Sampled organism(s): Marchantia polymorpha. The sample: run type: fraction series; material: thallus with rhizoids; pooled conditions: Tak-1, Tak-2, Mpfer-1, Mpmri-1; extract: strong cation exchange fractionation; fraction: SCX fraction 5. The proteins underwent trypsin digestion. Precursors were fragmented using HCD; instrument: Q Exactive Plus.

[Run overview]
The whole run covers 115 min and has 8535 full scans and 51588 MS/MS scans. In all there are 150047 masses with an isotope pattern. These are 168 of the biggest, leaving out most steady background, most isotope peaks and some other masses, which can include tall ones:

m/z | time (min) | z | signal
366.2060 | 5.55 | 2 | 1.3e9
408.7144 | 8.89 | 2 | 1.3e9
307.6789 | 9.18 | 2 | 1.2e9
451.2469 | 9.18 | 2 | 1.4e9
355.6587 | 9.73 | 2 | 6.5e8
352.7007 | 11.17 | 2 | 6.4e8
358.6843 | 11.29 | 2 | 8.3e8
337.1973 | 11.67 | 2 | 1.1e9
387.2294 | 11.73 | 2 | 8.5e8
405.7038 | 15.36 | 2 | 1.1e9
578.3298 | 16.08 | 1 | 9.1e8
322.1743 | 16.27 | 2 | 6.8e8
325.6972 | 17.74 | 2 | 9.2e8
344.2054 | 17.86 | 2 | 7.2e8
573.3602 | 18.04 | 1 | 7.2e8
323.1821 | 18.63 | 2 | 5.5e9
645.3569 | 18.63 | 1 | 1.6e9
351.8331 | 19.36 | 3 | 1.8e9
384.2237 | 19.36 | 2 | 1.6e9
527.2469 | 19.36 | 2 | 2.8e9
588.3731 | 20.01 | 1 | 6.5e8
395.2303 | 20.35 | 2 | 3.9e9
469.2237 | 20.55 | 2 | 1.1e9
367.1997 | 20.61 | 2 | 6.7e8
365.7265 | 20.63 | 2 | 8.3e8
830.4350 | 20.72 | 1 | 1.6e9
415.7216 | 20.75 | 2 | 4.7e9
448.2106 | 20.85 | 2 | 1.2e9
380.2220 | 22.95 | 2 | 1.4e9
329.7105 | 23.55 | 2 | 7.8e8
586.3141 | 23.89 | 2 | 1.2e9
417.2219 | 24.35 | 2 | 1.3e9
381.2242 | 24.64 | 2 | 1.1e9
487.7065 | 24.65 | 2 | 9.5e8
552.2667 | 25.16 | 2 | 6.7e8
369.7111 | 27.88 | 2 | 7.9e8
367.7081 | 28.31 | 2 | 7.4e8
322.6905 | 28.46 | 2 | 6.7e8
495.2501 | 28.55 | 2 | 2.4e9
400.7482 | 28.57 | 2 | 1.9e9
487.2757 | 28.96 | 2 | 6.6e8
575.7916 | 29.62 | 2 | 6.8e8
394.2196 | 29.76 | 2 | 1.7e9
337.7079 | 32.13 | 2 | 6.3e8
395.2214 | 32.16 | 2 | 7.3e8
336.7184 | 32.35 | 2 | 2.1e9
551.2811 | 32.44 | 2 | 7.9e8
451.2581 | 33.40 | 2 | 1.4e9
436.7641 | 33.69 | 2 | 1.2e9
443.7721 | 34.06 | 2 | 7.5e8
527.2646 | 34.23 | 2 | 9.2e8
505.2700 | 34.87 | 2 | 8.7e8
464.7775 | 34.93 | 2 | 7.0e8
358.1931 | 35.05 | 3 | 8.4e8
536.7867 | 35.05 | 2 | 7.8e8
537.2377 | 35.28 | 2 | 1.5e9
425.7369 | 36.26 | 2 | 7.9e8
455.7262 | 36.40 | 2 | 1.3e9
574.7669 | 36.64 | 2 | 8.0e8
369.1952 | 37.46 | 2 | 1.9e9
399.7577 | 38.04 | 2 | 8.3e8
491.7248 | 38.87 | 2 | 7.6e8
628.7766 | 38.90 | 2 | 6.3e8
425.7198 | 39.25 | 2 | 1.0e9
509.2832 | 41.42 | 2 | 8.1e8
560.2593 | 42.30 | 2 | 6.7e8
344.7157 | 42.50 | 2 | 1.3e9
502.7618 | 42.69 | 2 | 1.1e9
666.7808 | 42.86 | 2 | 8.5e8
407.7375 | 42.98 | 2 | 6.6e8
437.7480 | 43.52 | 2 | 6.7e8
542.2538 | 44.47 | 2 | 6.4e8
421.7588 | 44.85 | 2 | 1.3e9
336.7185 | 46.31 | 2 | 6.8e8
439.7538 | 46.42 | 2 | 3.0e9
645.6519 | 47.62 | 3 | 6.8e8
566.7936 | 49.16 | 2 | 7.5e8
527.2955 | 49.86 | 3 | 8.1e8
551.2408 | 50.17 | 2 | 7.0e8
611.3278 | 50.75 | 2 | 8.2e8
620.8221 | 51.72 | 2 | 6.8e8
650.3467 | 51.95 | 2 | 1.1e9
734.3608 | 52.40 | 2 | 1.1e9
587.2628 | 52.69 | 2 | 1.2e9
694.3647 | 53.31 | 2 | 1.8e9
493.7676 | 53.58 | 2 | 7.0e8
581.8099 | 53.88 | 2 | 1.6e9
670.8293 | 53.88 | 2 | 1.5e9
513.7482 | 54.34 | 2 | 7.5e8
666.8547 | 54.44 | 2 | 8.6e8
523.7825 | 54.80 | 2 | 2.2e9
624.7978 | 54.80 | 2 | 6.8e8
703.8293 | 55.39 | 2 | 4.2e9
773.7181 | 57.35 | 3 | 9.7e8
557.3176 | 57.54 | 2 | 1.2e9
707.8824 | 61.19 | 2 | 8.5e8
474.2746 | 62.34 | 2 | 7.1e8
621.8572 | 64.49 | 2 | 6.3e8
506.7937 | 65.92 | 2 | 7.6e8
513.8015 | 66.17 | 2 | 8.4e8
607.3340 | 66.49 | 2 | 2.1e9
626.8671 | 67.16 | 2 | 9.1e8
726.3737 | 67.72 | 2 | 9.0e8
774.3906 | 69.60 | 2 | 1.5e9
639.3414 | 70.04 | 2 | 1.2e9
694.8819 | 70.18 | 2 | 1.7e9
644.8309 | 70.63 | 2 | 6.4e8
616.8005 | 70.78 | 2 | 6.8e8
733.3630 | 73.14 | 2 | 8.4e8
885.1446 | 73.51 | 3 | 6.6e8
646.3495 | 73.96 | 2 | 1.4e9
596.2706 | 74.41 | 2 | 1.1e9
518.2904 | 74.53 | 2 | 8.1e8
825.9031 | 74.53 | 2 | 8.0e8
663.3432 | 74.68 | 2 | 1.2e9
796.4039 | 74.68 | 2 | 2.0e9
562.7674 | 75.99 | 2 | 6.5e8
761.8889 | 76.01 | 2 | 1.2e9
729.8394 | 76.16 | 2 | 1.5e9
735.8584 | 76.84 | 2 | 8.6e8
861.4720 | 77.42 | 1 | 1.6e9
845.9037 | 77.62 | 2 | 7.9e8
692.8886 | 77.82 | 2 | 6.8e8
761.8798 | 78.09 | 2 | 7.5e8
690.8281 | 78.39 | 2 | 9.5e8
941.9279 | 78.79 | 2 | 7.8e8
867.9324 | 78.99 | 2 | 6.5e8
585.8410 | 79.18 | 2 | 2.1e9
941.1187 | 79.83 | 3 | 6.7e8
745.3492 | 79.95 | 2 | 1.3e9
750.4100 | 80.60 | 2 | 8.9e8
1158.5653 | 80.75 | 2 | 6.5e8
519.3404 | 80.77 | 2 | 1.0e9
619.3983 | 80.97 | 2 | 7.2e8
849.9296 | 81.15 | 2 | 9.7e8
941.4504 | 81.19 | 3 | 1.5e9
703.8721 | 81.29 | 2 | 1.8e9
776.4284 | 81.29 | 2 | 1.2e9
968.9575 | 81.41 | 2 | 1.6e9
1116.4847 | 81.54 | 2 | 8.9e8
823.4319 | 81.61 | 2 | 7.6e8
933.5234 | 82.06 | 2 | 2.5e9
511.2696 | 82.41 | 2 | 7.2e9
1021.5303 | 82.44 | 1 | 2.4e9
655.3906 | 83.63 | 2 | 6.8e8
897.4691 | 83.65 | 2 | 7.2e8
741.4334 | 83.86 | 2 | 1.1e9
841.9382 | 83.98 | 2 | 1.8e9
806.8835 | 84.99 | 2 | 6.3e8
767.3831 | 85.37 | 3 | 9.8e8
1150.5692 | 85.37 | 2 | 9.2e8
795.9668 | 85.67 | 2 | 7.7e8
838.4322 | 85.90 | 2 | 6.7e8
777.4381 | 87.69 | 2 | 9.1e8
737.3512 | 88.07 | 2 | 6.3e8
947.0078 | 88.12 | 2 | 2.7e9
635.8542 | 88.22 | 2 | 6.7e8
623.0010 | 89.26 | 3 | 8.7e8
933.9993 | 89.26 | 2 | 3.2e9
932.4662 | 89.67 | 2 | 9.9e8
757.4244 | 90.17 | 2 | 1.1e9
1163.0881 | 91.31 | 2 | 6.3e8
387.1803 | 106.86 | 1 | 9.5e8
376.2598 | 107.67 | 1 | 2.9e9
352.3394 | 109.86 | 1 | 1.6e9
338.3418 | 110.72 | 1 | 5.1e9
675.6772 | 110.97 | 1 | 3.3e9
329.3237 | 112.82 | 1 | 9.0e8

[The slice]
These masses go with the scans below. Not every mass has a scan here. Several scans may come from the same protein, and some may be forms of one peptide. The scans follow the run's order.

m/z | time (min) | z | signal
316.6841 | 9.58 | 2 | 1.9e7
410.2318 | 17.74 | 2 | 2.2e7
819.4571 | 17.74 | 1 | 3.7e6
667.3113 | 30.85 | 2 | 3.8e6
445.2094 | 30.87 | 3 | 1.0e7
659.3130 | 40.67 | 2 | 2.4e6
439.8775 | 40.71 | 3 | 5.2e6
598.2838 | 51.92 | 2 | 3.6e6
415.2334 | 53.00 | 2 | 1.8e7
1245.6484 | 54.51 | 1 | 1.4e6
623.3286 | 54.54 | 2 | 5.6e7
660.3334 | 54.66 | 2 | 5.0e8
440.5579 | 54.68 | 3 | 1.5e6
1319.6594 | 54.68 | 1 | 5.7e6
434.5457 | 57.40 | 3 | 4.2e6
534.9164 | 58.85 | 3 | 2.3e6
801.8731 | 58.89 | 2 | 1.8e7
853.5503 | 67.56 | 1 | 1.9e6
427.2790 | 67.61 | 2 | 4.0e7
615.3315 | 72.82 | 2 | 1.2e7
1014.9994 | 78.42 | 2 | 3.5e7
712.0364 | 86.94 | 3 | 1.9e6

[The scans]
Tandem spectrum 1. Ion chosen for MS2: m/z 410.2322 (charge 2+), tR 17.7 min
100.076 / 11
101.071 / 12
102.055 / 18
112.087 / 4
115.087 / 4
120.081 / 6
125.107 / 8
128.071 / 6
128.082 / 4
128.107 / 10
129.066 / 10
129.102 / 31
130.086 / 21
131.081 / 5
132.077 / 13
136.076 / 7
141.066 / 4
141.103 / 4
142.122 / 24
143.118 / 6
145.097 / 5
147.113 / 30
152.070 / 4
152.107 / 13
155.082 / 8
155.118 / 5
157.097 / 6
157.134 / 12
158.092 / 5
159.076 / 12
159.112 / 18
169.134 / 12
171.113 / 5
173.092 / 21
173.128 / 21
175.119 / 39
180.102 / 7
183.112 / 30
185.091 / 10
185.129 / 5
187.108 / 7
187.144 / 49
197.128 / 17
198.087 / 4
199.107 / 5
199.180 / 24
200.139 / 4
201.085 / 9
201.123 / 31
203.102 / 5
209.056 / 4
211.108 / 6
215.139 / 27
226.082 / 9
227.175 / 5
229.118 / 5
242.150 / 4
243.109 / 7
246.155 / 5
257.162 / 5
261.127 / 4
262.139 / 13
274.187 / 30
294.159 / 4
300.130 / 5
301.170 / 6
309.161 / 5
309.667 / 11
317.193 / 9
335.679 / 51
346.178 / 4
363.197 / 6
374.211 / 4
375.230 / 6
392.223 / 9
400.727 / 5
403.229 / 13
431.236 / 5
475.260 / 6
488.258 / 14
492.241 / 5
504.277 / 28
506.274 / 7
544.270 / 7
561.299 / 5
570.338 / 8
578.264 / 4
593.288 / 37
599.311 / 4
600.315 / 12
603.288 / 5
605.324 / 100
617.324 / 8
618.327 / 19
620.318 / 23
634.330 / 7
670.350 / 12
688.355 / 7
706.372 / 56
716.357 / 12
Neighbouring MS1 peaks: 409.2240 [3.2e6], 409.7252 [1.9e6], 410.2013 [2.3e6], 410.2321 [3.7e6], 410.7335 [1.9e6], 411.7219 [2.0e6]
Candidate sequences:
- LTTTEVR (0.99)
Protein: Conserved oligomeric Golgi complex subunit 4 (AXG93_1774s1140, A0A176W1R8)
Explained peaks: y1 = 175.119 | y2 = 274.187 | y3 = 403.229 | y4 = 504.277 | y5 = 605.324 | y6 = 706.372 | b2 = 215.139 | y1-NH3 = 158.092 | y2-NH3 = 257.162 | y5-H2O++ = 294.159 | y6-H2O = 688.355 | b2-H2O = 197.128 | a2 = 187.144 | E immonium = 102.055 | R-NH3 immonium = 112.087

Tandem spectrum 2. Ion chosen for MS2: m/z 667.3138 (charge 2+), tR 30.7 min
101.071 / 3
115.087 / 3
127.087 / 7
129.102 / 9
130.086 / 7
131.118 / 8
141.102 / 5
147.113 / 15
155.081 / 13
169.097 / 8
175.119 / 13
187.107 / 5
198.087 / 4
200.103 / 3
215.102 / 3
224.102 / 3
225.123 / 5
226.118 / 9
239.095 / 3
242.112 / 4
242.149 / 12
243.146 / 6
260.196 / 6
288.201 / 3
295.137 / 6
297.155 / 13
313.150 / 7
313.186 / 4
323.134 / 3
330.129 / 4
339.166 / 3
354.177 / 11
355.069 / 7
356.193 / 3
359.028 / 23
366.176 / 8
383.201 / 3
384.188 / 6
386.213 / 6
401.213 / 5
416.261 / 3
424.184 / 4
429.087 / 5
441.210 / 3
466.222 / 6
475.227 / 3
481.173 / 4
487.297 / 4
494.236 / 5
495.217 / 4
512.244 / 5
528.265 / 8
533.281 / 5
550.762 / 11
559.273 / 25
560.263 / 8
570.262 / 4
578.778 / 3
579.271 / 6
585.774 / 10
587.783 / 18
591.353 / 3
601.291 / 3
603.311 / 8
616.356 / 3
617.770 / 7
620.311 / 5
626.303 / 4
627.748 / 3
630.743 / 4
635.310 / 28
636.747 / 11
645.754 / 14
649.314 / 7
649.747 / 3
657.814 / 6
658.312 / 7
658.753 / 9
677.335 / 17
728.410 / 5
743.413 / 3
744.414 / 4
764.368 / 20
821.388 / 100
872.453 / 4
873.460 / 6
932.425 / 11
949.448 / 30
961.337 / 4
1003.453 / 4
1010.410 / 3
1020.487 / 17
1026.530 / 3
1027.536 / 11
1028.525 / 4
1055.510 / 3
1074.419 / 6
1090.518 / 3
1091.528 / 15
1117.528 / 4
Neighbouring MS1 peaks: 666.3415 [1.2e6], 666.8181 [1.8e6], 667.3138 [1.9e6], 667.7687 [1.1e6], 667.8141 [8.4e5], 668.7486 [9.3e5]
Candidate sequences:
- ASGPAQGSGSFGGPR picked at isotope +1 (0.90)
Explained peaks: y1 = 175.119 | y4 = 386.213 | y5 = 533.281 | y6 = 620.311 | y7 = 677.335 | y8 = 764.368 | y9 = 821.388 | y10 = 949.448 | y10++ = 475.227 | y11 = 1020.487 | y12 = 1117.528 | y12++ = 559.273 | y13++ = 587.783 | b4 = 313.150 | b5 = 384.188 | b6 = 512.244 | y10-NH3 = 932.425 | y10-H2O++ = 466.222 | y11-NH3 = 1003.453 | y12-NH3++ = 550.762 | y13-H2O++ = 578.778 | y13-NH3++ = 579.271 | b3-H2O = 198.087 | b4-H2O = 295.137 | b5-H2O = 366.176 | b6-H2O = 494.236 | b6-NH3 = 495.217 | a5 = 356.193 | p-H2O++ = 657.814 | internal-GP-CO = 127.087 | internal-PA-CO = 141.102 | internal-GP = 155.081 | internal-PA = 169.097 | internal-AQ = 200.103 | internal-SGP-H2O = 224.102 | internal-GPA = 226.118 | internal-SGP = 242.112 | internal-PAQ = 297.155 | internal-GPAQ = 354.177 | internal-PAQGS = 441.210 | Q immonium = 101.071 | p-H2O++ 13C = 658.312
Probable second peptide in the scan: LQAM(+15.99)EQQAQLR (2+, m/z 666.34): b2 = 242.149 | y2 = 288.201 | b3 = 313.186 | y3 = 416.261 | y4 = 487.297 | y6 = 743.413 | y7 = 872.453

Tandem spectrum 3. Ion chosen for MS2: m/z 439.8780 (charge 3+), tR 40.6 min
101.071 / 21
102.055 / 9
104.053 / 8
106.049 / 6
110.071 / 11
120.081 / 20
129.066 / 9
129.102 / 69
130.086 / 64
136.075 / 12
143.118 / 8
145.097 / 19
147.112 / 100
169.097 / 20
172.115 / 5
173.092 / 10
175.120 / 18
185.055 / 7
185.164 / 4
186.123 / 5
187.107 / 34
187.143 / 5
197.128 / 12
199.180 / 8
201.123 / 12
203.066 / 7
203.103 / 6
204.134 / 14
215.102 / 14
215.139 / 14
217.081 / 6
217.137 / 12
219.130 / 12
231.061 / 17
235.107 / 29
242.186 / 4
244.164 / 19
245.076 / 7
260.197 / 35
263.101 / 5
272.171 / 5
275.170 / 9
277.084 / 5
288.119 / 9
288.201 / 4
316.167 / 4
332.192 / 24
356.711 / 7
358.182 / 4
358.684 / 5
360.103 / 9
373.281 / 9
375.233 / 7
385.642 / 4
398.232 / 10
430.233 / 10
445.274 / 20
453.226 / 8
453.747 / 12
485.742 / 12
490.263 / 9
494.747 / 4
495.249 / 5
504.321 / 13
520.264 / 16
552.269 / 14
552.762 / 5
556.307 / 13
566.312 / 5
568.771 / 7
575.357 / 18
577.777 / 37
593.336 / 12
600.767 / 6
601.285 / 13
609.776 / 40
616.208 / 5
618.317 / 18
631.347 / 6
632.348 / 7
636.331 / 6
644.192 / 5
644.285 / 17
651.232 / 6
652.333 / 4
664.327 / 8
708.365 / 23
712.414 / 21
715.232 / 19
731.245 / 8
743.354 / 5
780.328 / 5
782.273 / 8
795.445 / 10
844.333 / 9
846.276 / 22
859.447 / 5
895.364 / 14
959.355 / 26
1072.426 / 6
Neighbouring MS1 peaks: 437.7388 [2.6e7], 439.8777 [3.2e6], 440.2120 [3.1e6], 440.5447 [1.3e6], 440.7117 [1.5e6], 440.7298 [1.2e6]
Candidate sequences:
- VDDEM(+15.99)HAMLIK (0.99)
Protein: Large ribosomal subunit protein uL3c (AXG93_4491s1200, A0A176WQE3)
Explained peaks: y1 = 147.112 | y2 = 260.197 | y3 = 373.281 | y3++ = 187.143 | y4 = 504.321 | y5 = 575.357 | y6 = 712.414 | y6++ = 356.711 | y7 = 859.447 | y7++ = 430.233 | y8++ = 494.747 | y9++ = 552.269 | y10++ = 609.776 | b2 = 215.102 | y1-H2O = 129.102 | y1-NH3 = 130.086 | y2-H2O = 242.186 | y7-CH4SO++ = 398.232 | y8-H2O++ = 485.742 | y9-CH4SO++ = 520.264 | y10-CH4SO++ = 577.777 | y10-H2O++ = 600.767 | a2 = 187.107 | internal-AML = 316.167 | internal-DDE = 360.103 | internal-HAML = 453.226 | E immonium = 102.055 | M immonium = 104.053 | H immonium = 110.071 | y8++ 13C = 495.249

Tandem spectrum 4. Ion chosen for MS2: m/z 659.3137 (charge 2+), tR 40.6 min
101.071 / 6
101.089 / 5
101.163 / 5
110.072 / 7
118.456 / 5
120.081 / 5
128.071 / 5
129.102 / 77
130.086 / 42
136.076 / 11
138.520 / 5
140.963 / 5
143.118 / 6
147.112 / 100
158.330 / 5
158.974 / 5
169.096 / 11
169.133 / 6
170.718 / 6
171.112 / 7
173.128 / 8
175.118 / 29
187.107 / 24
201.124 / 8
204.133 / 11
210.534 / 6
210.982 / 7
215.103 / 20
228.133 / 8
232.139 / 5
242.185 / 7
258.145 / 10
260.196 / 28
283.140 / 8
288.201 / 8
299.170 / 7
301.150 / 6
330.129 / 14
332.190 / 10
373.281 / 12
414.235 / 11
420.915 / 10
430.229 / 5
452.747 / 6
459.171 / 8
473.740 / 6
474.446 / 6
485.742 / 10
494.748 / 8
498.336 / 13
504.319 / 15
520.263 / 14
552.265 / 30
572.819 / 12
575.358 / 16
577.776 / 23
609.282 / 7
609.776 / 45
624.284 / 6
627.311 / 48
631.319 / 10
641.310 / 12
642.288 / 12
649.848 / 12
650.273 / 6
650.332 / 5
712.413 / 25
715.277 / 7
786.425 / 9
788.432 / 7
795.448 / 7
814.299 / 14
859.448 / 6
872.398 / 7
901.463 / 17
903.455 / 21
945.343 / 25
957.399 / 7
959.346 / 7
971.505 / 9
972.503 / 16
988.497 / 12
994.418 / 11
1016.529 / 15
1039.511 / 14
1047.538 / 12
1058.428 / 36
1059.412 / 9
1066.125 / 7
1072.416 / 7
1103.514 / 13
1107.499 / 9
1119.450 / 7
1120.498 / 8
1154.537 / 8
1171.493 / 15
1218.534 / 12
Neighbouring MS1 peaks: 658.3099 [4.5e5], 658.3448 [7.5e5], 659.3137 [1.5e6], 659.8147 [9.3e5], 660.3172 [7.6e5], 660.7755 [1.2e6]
The same neutral mass as scan 3, in a different charge state and at about the same time. Recurring here: that scan's y4, y5, y6, y7, y7++, y8++, y9++ and y10++.
Candidate sequences:
- VDDEM(+15.99)HAMLIK (0.99)
Protein: Large ribosomal subunit protein uL3c (AXG93_4491s1200, A0A176WQE3)
Explained peaks: y1 = 147.112 | y2 = 260.196 | y3 = 373.281 | y4 = 504.319 | y5 = 575.358 | y6 = 712.413 | y7 = 859.448 | y7++ = 430.229 | y8 = 988.497 | y8++ = 494.748 | y9 = 1103.514 | y9++ = 552.265 | y10 = 1218.534 | y10++ = 609.776 | b2 = 215.103 | b3 = 330.129 | b4 = 459.171 | b7 = 814.299 | b8 = 945.343 | b9 = 1058.428 | b10 = 1171.493 | y1-H2O = 129.102 | y1-NH3 = 130.086 | y2-H2O = 242.185 | y7-CH4SO = 795.448 | y8-H2O++ = 485.742 | y9-CH4SO++ = 520.263 | y10-CH4SO++ = 577.776 | a2 = 187.107 | p-CH4SO++ = 627.311 | H immonium = 110.072

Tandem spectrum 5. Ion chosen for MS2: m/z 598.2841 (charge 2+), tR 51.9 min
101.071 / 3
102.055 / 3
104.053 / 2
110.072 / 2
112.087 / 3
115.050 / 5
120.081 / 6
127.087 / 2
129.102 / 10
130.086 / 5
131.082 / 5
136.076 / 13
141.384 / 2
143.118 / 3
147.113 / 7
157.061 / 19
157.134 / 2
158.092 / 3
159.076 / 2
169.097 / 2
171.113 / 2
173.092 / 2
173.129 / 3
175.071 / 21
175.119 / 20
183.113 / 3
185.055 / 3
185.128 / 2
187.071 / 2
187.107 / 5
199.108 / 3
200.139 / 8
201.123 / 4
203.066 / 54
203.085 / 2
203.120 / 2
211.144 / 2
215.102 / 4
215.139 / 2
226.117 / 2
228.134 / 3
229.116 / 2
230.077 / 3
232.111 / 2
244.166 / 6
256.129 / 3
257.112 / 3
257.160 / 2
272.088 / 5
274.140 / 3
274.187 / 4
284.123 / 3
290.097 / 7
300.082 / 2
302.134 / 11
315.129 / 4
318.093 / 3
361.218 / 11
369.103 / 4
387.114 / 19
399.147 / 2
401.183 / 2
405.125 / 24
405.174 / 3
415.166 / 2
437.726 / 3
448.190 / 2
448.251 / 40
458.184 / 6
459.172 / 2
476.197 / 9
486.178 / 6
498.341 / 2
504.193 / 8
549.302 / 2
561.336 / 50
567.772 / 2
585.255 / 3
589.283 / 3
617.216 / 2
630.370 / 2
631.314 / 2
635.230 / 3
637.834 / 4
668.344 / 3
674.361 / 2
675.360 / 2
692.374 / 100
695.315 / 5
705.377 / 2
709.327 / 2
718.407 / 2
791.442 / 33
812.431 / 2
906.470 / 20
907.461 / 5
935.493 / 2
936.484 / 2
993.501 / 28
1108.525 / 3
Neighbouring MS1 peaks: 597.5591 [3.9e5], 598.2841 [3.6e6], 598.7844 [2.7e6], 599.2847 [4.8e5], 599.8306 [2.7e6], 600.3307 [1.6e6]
Candidate sequences:
- SDSDVMLSSVR (0.99)
Protein: Conserved oligomeric Golgi complex subunit 4 (AXG93_1774s1140, A0A176W1R8)
Explained peaks: y1 = 175.119 | y2 = 274.187 | y3 = 361.218 | y4 = 448.251 | y5 = 561.336 | y6 = 692.374 | y7 = 791.442 | y8 = 906.470 | y9 = 993.501 | y10 = 1108.525 | b2 = 203.066 | b3 = 290.097 | b4 = 405.125 | b5 = 504.193 | b6 = 635.230 | y1-NH3 = 158.092 | y2-NH3 = 257.160 | y6-H2O = 674.361 | b2-H2O = 185.055 | b3-H2O = 272.088 | b4-H2O = 387.114 | b5-H2O = 486.178 | b6-H2O = 617.216 | a2 = 175.071 | a5 = 476.197 | p-H2O++ = 589.283 | internal-SV-H2O = 169.097 | internal-LS-CO = 173.129 | internal-LS-H2O = 183.113 | internal-SV = 187.107 | internal-LS = 201.123 | internal-DV = 215.102 | internal-SSV-H2O = 256.129 | internal-SSV = 274.140 | internal-SDV-H2O = 284.123 | internal-DSD-H2O = 300.082 | internal-SDV = 302.134 | internal-DSD = 318.093 | M immonium = 104.053 | R-NH3 immonium = 112.087

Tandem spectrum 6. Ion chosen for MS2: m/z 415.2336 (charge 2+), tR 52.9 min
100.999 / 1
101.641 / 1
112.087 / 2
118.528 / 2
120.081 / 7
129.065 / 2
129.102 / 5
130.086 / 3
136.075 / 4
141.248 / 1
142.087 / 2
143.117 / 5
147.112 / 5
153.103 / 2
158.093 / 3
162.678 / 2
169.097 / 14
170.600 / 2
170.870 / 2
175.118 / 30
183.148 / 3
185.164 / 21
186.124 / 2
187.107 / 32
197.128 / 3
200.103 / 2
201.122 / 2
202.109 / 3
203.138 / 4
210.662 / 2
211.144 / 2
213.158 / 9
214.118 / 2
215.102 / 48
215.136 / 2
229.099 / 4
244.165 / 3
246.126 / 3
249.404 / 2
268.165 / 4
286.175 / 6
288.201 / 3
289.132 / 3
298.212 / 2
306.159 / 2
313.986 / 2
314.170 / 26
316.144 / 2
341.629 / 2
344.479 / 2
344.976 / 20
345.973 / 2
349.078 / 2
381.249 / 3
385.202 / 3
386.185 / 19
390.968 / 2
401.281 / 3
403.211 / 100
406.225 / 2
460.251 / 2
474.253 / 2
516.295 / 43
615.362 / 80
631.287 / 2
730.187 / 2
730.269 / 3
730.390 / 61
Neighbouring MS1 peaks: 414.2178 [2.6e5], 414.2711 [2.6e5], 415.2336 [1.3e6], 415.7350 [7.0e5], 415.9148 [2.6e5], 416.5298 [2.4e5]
Candidate sequences:
- VDVIPMR (0.99)
Protein: Large ribosomal subunit protein uL3c (AXG93_4491s1200, A0A176WQE3)
Explained peaks: y1 = 175.118 | y2 = 306.159 | y3 = 403.211 | y4 = 516.295 | y5 = 615.362 | y6 = 730.390 | b2 = 215.102 | b3 = 314.170 | y1-NH3 = 158.093 | y2-NH3 = 289.132 | y3-H2O = 385.202 | y3-NH3 = 386.185 | a2 = 187.107 | a3 = 286.175 | p-H2O++ = 406.225 | internal-IP-CO = 183.148 | internal-VI-CO = 185.164 | internal-IP = 211.144 | internal-VI = 213.158 | internal-PM = 229.099 | R-NH3 immonium = 112.087

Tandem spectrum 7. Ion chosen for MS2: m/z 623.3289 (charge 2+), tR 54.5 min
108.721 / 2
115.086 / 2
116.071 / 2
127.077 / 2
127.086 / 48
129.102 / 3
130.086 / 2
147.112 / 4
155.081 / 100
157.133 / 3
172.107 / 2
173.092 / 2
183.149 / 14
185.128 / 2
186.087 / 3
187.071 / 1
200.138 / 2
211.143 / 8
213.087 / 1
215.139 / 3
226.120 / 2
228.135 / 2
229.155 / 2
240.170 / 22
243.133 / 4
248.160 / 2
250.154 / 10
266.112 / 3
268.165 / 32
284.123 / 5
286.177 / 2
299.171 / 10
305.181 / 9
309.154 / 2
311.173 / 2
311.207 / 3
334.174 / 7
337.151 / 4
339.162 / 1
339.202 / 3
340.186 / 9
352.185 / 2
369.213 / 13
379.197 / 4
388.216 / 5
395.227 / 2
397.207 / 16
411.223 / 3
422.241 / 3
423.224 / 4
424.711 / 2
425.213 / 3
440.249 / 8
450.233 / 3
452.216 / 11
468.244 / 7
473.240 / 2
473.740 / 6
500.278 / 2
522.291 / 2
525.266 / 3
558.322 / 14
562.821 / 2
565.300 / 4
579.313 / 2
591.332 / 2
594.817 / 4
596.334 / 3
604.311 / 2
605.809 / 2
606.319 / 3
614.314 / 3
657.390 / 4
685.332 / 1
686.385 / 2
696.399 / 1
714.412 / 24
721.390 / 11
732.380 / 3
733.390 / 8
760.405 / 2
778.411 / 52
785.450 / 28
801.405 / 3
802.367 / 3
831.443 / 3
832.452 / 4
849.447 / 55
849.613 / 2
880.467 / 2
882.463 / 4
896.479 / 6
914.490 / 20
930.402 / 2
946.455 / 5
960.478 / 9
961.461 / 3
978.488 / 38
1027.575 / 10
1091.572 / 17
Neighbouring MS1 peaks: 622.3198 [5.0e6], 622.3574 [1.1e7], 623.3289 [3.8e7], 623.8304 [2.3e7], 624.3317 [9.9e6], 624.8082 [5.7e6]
Candidate sequences:
- GPLEAGVGLM(+15.99)GTK (0.99)
Protein: Large ribosomal subunit protein uL3c (AXG93_4491s1200, A0A176WQE3)
Explained peaks: y1 = 147.112 | y2 = 248.160 | y3 = 305.181 | y4 = 452.216 | y5 = 565.300 | y7 = 721.390 | y8 = 778.411 | y9 = 849.447 | y10 = 978.488 | y11 = 1091.572 | y12++ = 594.817 | b2 = 155.081 | b3 = 268.165 | b4 = 397.207 | b5 = 468.244 | b6 = 525.266 | y1-H2O = 129.102 | y1-NH3 = 130.086 | y4-CH4SO = 388.216 | y6-CH4SO = 558.322 | y6-H2O = 604.311 | y7-CH4SO = 657.390 | y8-CH4SO = 714.412 | y8-H2O = 760.405 | y9-CH4SO = 785.450 | y9-H2O = 831.443 | y10-CH4SO = 914.490 | y10-H2O = 960.478 | y10-NH3 = 961.461 | y11-CH4SO = 1027.575 | y12-CH4SO++ = 562.821 | b3-H2O = 250.154 | b4-H2O = 379.197 | b5-H2O = 450.233 | b7-H2O = 606.319 | a2 = 127.086 | a3 = 240.170 | a4 = 369.213 | a5 = 440.249 | p-CH4SO++ = 591.332 | internal-PL-CO = 183.149 | internal-PL = 211.143 | internal-LE-CO = 215.139 | internal-AGV = 228.135 | internal-LE = 243.133 | internal-PLE = 340.186 | internal-PLEA = 411.223

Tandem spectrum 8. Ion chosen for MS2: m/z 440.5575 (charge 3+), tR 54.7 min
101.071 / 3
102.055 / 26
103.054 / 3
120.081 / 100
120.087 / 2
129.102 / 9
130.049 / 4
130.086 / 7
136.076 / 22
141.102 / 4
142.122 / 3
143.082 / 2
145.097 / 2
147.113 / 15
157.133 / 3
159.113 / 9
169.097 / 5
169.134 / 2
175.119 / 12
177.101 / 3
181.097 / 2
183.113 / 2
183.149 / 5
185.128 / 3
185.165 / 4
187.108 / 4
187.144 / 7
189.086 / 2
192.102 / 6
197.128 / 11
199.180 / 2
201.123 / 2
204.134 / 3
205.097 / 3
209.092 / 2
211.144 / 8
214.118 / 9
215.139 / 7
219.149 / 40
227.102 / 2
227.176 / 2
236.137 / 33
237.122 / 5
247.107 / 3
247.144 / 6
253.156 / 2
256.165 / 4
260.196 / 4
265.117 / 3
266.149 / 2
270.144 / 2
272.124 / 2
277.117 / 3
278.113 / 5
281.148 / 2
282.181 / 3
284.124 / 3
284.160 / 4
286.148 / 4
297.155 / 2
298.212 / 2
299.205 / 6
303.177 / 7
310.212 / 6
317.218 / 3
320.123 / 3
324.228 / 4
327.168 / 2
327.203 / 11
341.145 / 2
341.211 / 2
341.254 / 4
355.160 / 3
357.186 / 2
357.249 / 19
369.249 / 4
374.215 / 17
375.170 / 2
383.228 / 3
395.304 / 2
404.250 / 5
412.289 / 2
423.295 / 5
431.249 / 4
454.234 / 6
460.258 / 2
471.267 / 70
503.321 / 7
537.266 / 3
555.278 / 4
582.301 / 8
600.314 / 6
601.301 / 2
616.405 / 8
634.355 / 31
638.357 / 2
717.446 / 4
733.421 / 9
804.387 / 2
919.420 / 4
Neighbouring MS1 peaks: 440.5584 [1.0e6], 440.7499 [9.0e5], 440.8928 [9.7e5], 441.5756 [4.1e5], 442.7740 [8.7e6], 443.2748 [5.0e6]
Candidate sequences:
- LTSVDGFEPAQR (0.99)
Protein: Large ribosomal subunit protein uL3c (AXG93_4491s1200, A0A176WQE3)
Explained peaks: y1 = 175.119 | y2 = 303.177 | y3 = 374.215 | y4 = 471.267 | y4++ = 236.137 | y5 = 600.314 | y8 = 919.420 | b2 = 215.139 | y2-NH3 = 286.148 | y3-NH3 = 357.186 | y5-H2O = 582.301 | b2-H2O = 197.128 | b3-H2O = 284.160 | b4-H2O = 383.228 | b6-H2O = 555.278 | a2 = 187.144 | internal-PA-CO = 141.102 | internal-SV-CO = 159.113 | internal-PA = 169.097 | internal-GF-CO = 177.101 | internal-SV = 187.108 | internal-TS = 189.086 | internal-GF = 205.097 | internal-EP-H2O = 209.092 | internal-EP = 227.102 | internal-VDG = 272.124 | internal-FE = 277.117 | internal-PAQ = 297.155 | internal-DGF = 320.123 | Q immonium = 101.071 | E immonium = 102.055 | F immonium = 120.081

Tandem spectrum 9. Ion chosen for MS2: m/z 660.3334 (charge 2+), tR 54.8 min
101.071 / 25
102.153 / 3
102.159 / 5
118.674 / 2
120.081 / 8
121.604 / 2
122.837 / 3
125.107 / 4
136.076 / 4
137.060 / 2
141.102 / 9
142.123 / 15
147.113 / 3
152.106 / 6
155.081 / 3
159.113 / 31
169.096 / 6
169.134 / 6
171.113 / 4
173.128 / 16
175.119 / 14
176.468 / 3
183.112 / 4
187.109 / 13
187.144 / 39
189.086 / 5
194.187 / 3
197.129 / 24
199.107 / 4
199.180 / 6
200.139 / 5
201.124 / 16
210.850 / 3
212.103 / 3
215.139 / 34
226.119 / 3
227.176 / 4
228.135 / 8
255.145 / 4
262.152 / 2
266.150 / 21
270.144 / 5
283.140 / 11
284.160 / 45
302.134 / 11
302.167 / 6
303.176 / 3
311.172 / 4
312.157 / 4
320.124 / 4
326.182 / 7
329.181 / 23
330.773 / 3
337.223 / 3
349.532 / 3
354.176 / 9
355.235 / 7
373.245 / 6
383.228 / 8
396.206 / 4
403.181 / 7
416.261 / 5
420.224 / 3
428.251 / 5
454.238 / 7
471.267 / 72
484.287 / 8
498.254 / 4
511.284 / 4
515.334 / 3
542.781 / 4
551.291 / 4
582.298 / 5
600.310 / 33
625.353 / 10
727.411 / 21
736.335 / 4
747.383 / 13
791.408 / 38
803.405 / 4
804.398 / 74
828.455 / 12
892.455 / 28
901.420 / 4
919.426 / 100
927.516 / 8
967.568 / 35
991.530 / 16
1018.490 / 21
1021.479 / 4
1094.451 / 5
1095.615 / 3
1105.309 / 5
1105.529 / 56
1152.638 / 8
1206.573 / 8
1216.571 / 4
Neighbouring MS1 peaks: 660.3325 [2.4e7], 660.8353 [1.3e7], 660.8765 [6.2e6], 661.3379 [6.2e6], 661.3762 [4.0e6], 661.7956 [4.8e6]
Same neutral mass as scan 8, in a different charge state and at about the same time. Recurring here: that scan's b2, y1, y2, y4, y5 and y8.
Candidate sequences:
- LTSVDGFEPAQR (0.99)
Protein: Large ribosomal subunit protein uL3c (AXG93_4491s1200, A0A176WQE3)
Explained peaks: y1 = 175.119 | y2 = 303.176 | y4 = 471.267 | y5 = 600.310 | y6 = 747.383 | y7 = 804.398 | y8 = 919.426 | y9 = 1018.490 | y10 = 1105.529 | y11 = 1206.573 | b2 = 215.139 | b3 = 302.167 | y4-NH3 = 454.238 | y5-H2O = 582.298 | y8-H2O = 901.420 | b2-H2O = 197.129 | b3-H2O = 284.160 | b4-H2O = 383.228 | b5-H2O = 498.254 | a2 = 187.144 | internal-SV-CO = 159.113 | internal-SV = 187.109 | internal-TS = 189.086 | internal-SVD = 302.134 | internal-DGF = 320.124 | internal-TSVD = 403.181 | Q immonium = 101.071 | F immonium = 120.081
Probable second peptide in the scan: APGGAPANVAVGIAR (2+, m/z 660.88): b2 = 169.096 | b3 = 226.119 | b4 = 283.140 | b5 = 354.176 | y4 = 416.261 | y10 = 967.568

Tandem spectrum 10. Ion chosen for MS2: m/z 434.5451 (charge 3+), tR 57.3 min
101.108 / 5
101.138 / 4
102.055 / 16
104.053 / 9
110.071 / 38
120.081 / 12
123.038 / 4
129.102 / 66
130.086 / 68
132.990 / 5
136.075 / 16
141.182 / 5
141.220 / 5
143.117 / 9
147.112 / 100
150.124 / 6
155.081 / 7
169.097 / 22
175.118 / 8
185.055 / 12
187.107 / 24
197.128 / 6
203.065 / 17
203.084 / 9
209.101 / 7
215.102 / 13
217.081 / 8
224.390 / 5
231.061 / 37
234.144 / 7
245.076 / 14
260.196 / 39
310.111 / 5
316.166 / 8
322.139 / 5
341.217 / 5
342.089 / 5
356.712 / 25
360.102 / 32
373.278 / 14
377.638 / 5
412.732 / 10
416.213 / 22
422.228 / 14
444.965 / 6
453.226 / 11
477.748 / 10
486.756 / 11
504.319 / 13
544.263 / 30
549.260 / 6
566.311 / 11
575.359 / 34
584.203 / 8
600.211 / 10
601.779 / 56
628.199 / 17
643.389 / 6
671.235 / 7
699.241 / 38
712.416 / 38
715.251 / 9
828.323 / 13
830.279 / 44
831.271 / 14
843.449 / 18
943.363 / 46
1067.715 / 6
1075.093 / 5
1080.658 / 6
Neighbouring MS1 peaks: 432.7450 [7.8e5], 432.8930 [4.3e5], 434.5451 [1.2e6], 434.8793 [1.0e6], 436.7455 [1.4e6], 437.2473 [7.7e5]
Against scan 3, the neutral mass is about 16.00 Da lighter. Shared peaks include that scan's b2, y1, y2, y3, y4, y5, y6 and y6++. Shifted by that mass, divided by the ion's charge: that scan's y7 to 843.449, y7++ to 422.228, y8++ to 486.756, y9++ to 544.263, y10++ to 601.779.
Candidate sequences:
- VDDEMHAMLIK (0.99)
Protein: Large ribosomal subunit protein uL3c (AXG93_4491s1200, A0A176WQE3)
Explained peaks: y1 = 147.112 | y2 = 260.196 | y3 = 373.278 | y4 = 504.319 | y5 = 575.359 | y6 = 712.416 | y6++ = 356.712 | y7 = 843.449 | y7++ = 422.228 | y8++ = 486.756 | y9++ = 544.263 | y10++ = 601.779 | b2 = 215.102 | y1-H2O = 129.102 | y1-NH3 = 130.086 | y8-H2O++ = 477.748 | a2 = 187.107 | internal-DD-CO = 203.065 | internal-AM = 203.084 | internal-HA = 209.101 | internal-DE-CO = 217.081 | internal-DD = 231.061 | internal-DE = 245.076 | internal-AML = 316.166 | internal-DDE = 360.102 | internal-HAML = 453.226 | K immonium = 101.108 | E immonium = 102.055 | M immonium = 104.053 | H immonium = 110.071

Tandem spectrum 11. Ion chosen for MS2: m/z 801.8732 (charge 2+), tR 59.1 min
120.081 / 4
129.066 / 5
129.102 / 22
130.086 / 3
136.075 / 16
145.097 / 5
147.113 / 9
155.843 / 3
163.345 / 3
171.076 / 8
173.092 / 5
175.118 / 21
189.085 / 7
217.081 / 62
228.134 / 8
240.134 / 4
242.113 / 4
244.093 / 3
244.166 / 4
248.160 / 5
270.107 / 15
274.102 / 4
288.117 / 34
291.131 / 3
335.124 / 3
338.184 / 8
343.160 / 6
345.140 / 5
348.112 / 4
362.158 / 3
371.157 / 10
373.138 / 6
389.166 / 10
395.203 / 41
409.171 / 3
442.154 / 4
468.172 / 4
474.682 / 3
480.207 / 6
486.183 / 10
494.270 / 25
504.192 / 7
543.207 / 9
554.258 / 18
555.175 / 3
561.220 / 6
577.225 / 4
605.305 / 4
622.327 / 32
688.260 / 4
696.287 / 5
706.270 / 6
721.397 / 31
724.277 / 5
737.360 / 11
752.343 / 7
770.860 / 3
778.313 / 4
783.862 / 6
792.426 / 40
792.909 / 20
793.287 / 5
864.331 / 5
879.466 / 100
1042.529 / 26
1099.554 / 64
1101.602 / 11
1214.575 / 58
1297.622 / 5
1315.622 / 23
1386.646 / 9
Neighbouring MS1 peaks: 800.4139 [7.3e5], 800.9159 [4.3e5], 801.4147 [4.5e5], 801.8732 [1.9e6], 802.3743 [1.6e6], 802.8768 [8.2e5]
Candidate sequences:
- TDATDGYSAVQVGYR (0.99)
Protein: Large ribosomal subunit protein uL3c (AXG93_4491s1200, A0A176WQE3)
Explained peaks: y1 = 175.118 | y2 = 338.184 | y3 = 395.203 | y4 = 494.270 | y5 = 622.327 | y6 = 721.397 | y7 = 792.426 | y8 = 879.466 | y9 = 1042.529 | y10 = 1099.554 | y11 = 1214.575 | y12 = 1315.622 | b2 = 217.081 | b3 = 288.117 | b4 = 389.166 | b5 = 504.192 | b7 = 724.277 | y5-NH3 = 605.305 | y12-H2O = 1297.622 | b3-H2O = 270.107 | b4-H2O = 371.157 | b5-H2O = 486.183 | b6-H2O = 543.207 | b7-H2O = 706.270 | b9-H2O = 864.331 | a2 = 189.085 | internal-AT-CO = 145.097 | internal-AT = 173.092 | internal-VQ = 228.134 | internal-TDG = 274.102 | internal-ATDG = 345.140 | Y immonium = 136.075

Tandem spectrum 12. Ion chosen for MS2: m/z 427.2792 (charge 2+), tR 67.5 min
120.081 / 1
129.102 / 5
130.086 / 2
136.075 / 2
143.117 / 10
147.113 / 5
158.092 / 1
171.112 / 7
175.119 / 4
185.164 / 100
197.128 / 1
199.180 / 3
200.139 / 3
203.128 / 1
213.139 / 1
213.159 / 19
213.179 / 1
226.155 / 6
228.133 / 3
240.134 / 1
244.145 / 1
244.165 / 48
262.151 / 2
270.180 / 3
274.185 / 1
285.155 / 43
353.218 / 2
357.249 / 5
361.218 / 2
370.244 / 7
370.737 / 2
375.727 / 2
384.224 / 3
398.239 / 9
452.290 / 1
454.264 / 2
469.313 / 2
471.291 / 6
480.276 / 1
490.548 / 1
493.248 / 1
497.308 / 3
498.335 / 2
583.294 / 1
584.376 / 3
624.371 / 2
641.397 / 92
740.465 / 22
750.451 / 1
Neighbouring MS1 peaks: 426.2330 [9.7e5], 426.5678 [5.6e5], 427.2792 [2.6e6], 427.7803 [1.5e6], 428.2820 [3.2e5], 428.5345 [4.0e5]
Candidate sequences:
- LVGINLPK (0.99)
Protein: Large ribosomal subunit protein uL3c (AXG93_4491s1200, A0A176WQE3)
Explained peaks: y1 = 147.113 | y2 = 244.165 | y3 = 357.249 | y4 = 471.291 | y5 = 584.376 | y6 = 641.397 | y7 = 740.465 | y7++ = 370.737 | b2 = 213.159 | b3 = 270.180 | b5 = 497.308 | y1-H2O = 129.102 | y1-NH3 = 130.086 | y2-H2O = 226.155 | y4-NH3 = 454.264 | y6-NH3 = 624.371 | b5-NH3 = 480.276 | a2 = 185.164 | a5 = 469.313 | internal-GI-CO = 143.117 | internal-GI = 171.112 | internal-IN-CO = 200.139 | internal-IN = 228.133 | internal-GIN = 285.155 | internal-VGIN = 384.224 | internal-GINL = 398.239

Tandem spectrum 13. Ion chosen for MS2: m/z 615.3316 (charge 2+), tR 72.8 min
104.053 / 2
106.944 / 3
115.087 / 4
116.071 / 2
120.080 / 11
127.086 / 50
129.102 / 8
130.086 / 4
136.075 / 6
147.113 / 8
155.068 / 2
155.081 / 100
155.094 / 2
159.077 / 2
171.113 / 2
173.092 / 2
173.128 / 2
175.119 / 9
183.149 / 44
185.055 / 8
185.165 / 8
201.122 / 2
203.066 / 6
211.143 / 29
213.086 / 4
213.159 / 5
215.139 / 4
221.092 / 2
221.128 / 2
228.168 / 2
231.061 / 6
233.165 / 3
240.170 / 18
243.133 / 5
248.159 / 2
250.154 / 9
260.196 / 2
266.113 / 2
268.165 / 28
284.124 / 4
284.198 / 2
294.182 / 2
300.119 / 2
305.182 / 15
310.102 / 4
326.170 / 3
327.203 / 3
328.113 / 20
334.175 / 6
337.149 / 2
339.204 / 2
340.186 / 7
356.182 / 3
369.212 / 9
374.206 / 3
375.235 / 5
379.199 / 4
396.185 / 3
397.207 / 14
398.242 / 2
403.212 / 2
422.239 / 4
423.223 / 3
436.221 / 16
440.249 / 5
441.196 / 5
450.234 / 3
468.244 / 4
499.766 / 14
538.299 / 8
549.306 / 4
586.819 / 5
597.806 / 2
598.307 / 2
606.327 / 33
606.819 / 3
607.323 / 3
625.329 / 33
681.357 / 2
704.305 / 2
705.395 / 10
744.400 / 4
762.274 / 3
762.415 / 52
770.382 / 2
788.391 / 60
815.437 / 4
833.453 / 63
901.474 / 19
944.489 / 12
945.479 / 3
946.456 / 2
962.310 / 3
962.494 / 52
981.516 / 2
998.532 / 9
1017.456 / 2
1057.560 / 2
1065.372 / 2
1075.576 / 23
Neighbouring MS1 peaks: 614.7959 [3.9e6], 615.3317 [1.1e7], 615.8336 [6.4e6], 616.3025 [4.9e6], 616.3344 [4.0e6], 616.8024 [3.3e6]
Compared with scan 7, the neutral mass is about 15.99 Da lighter. Recurring here: that scan's b2, b3, b4, b5, y1, y2 and y3. Moved by the same mass: scan 7's y4 to 436.221, y5 to 549.306, y7 to 705.395, y8 to 762.415, y9 to 833.453.
Candidate sequences:
- GPLEAGVGLMGTK (0.99)
Protein: Large ribosomal subunit protein uL3c (AXG93_4491s1200, A0A176WQE3)
Explained peaks: y1 = 147.113 | y2 = 248.159 | y3 = 305.182 | y4 = 436.221 | y5 = 549.306 | y6 = 606.327 | y7 = 705.395 | y8 = 762.415 | y9 = 833.453 | y10 = 962.494 | y11 = 1075.576 | y12++ = 586.819 | b2 = 155.081 | b3 = 268.165 | b4 = 397.207 | b5 = 468.244 | b8 = 681.357 | y1-H2O = 129.102 | y1-NH3 = 130.086 | y8-H2O = 744.400 | y9-H2O = 815.437 | y10-H2O = 944.489 | y11-H2O = 1057.560 | b3-H2O = 250.154 | b4-H2O = 379.199 | b5-H2O = 450.234 | a2 = 127.086 | a3 = 240.170 | a4 = 369.212 | a5 = 440.249 | p-NH3++ = 606.819 | internal-GT = 159.077 | internal-GL = 171.113 | internal-PL-CO = 183.149 | internal-PL = 211.143 | internal-LE-CO = 215.139 | internal-LE = 243.133 | internal-GVGL = 327.203 | internal-PLE = 340.186 | M immonium = 104.053 | p-NH3++ 13C = 607.323

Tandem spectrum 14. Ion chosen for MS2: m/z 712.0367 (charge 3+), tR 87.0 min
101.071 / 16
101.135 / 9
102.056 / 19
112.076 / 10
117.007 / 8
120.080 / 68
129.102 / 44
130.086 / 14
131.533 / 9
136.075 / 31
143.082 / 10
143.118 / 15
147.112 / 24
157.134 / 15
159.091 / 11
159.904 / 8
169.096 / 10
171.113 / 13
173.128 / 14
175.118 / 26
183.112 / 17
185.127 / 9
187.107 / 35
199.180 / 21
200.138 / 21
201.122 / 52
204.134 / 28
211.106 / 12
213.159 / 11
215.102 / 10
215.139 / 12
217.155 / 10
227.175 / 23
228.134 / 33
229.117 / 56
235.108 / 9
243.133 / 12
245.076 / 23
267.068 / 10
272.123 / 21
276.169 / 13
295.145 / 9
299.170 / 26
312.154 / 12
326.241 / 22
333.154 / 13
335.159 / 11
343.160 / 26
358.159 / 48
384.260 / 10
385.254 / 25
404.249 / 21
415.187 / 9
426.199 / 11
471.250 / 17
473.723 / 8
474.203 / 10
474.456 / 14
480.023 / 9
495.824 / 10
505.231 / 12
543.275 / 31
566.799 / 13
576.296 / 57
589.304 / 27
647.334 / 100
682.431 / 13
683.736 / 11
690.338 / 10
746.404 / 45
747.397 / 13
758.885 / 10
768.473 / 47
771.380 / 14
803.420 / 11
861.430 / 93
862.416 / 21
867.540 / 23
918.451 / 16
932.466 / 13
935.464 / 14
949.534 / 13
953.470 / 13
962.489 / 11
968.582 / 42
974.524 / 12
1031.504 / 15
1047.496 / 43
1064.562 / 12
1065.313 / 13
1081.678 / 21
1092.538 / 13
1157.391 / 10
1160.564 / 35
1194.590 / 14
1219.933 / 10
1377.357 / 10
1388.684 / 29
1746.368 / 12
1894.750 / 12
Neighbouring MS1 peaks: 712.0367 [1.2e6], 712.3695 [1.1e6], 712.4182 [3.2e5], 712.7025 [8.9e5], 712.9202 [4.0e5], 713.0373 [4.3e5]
Candidate sequences:
- LDELFKEGDLIDVAGDSIGK (0.99)
Protein: Large ribosomal subunit protein uL3c (AXG93_4491s1200, A0A176WQE3)
Explained peaks: y1 = 147.112 | y2 = 204.134 | y4 = 404.249 | y6 = 576.296 | y7 = 647.334 | y9 = 861.430 | y10 = 974.524 | y15++ = 758.885 | b2 = 229.117 | b3 = 358.159 | b4 = 471.250 | b6 = 746.404 | b8 = 932.466 | b9 = 1047.496 | b10 = 1160.564 | b12 = 1388.684 | y1-H2O = 129.102 | y1-NH3 = 130.086 | y2-NH3 = 187.107 | b2-H2O = 211.106 | b14-NH3++ = 771.380 | a2 = 201.122 | internal-VA-CO = 143.118 | internal-VA = 171.113 | internal-LI-CO = 199.180 | internal-DV = 215.102 | internal-EL-CO = 215.139 | internal-LI = 227.175 | internal-VAG = 228.134 | internal-EL = 243.133 | internal-DE = 245.076 | internal-FK = 276.169 | internal-DVAG = 343.160 | internal-DELF = 505.231 | E immonium = 102.056 | F immonium = 120.080

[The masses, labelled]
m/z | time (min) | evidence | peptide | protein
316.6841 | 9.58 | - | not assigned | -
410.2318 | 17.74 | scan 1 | LTTTEVR | Conserved oligomeric Golgi complex subunit 4 (A0A176W1R8)
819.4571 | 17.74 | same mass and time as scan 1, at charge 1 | LTTTEVR | Conserved oligomeric Golgi complex subunit 4 (A0A176W1R8)
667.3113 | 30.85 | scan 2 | ASGPAQGSGSFGGPR picked at isotope +1 | -
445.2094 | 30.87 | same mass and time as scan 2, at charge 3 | ASGPAQGSGSFGGPR picked at isotope +1 | -
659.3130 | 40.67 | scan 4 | VDDEM(+15.99)HAMLIK | Large ribosomal subunit protein uL3c (A0A176WQE3)
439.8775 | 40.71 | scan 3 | VDDEM(+15.99)HAMLIK | Large ribosomal subunit protein uL3c (A0A176WQE3)
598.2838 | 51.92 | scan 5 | SDSDVMLSSVR | Conserved oligomeric Golgi complex subunit 4 (A0A176W1R8)
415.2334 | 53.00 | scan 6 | VDVIPMR | Large ribosomal subunit protein uL3c (A0A176WQE3)
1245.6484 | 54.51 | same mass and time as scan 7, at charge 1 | GPLEAGVGLM(+15.99)GTK | Large ribosomal subunit protein uL3c (A0A176WQE3)
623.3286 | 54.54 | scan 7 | GPLEAGVGLM(+15.99)GTK | Large ribosomal subunit protein uL3c (A0A176WQE3)
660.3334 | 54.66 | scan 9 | LTSVDGFEPAQR | Large ribosomal subunit protein uL3c (A0A176WQE3)
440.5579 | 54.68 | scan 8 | LTSVDGFEPAQR | Large ribosomal subunit protein uL3c (A0A176WQE3)
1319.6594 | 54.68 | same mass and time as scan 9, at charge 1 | LTSVDGFEPAQR | Large ribosomal subunit protein uL3c (A0A176WQE3)
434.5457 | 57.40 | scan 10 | VDDEMHAMLIK | Large ribosomal subunit protein uL3c (A0A176WQE3)
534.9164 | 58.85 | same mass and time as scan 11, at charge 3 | TDATDGYSAVQVGYR | Large ribosomal subunit protein uL3c (A0A176WQE3)
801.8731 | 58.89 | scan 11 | TDATDGYSAVQVGYR | Large ribosomal subunit protein uL3c (A0A176WQE3)
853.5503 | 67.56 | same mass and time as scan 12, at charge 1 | LVGINLPK | Large ribosomal subunit protein uL3c (A0A176WQE3)
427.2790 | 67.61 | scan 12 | LVGINLPK | Large ribosomal subunit protein uL3c (A0A176WQE3)
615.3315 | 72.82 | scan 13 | GPLEAGVGLMGTK | Large ribosomal subunit protein uL3c (A0A176WQE3)
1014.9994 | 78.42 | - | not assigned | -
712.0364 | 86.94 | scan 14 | LDELFKEGDLIDVAGDSIGK | Large ribosomal subunit protein uL3c (A0A176WQE3)

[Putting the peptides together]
- Scans 1 and 5: 2 peptides of Conserved oligomeric Golgi complex subunit 4 (AXG93_1774s1140, A0A176W1R8). These scans cover residues 61-71 and 700-706 of its 725 residues.
- Scans 3, 4, 6, 7, 8, 9, 10, 11, 12, 13 and 14: 7 peptides of Large ribosomal subunit protein uL3c (AXG93_4491s1200, A0A176WQE3). These scans cover residues 141-153, 185-199, 217-223, 230-241, 244-263, 326-336 and 354-361 of its 361 residues.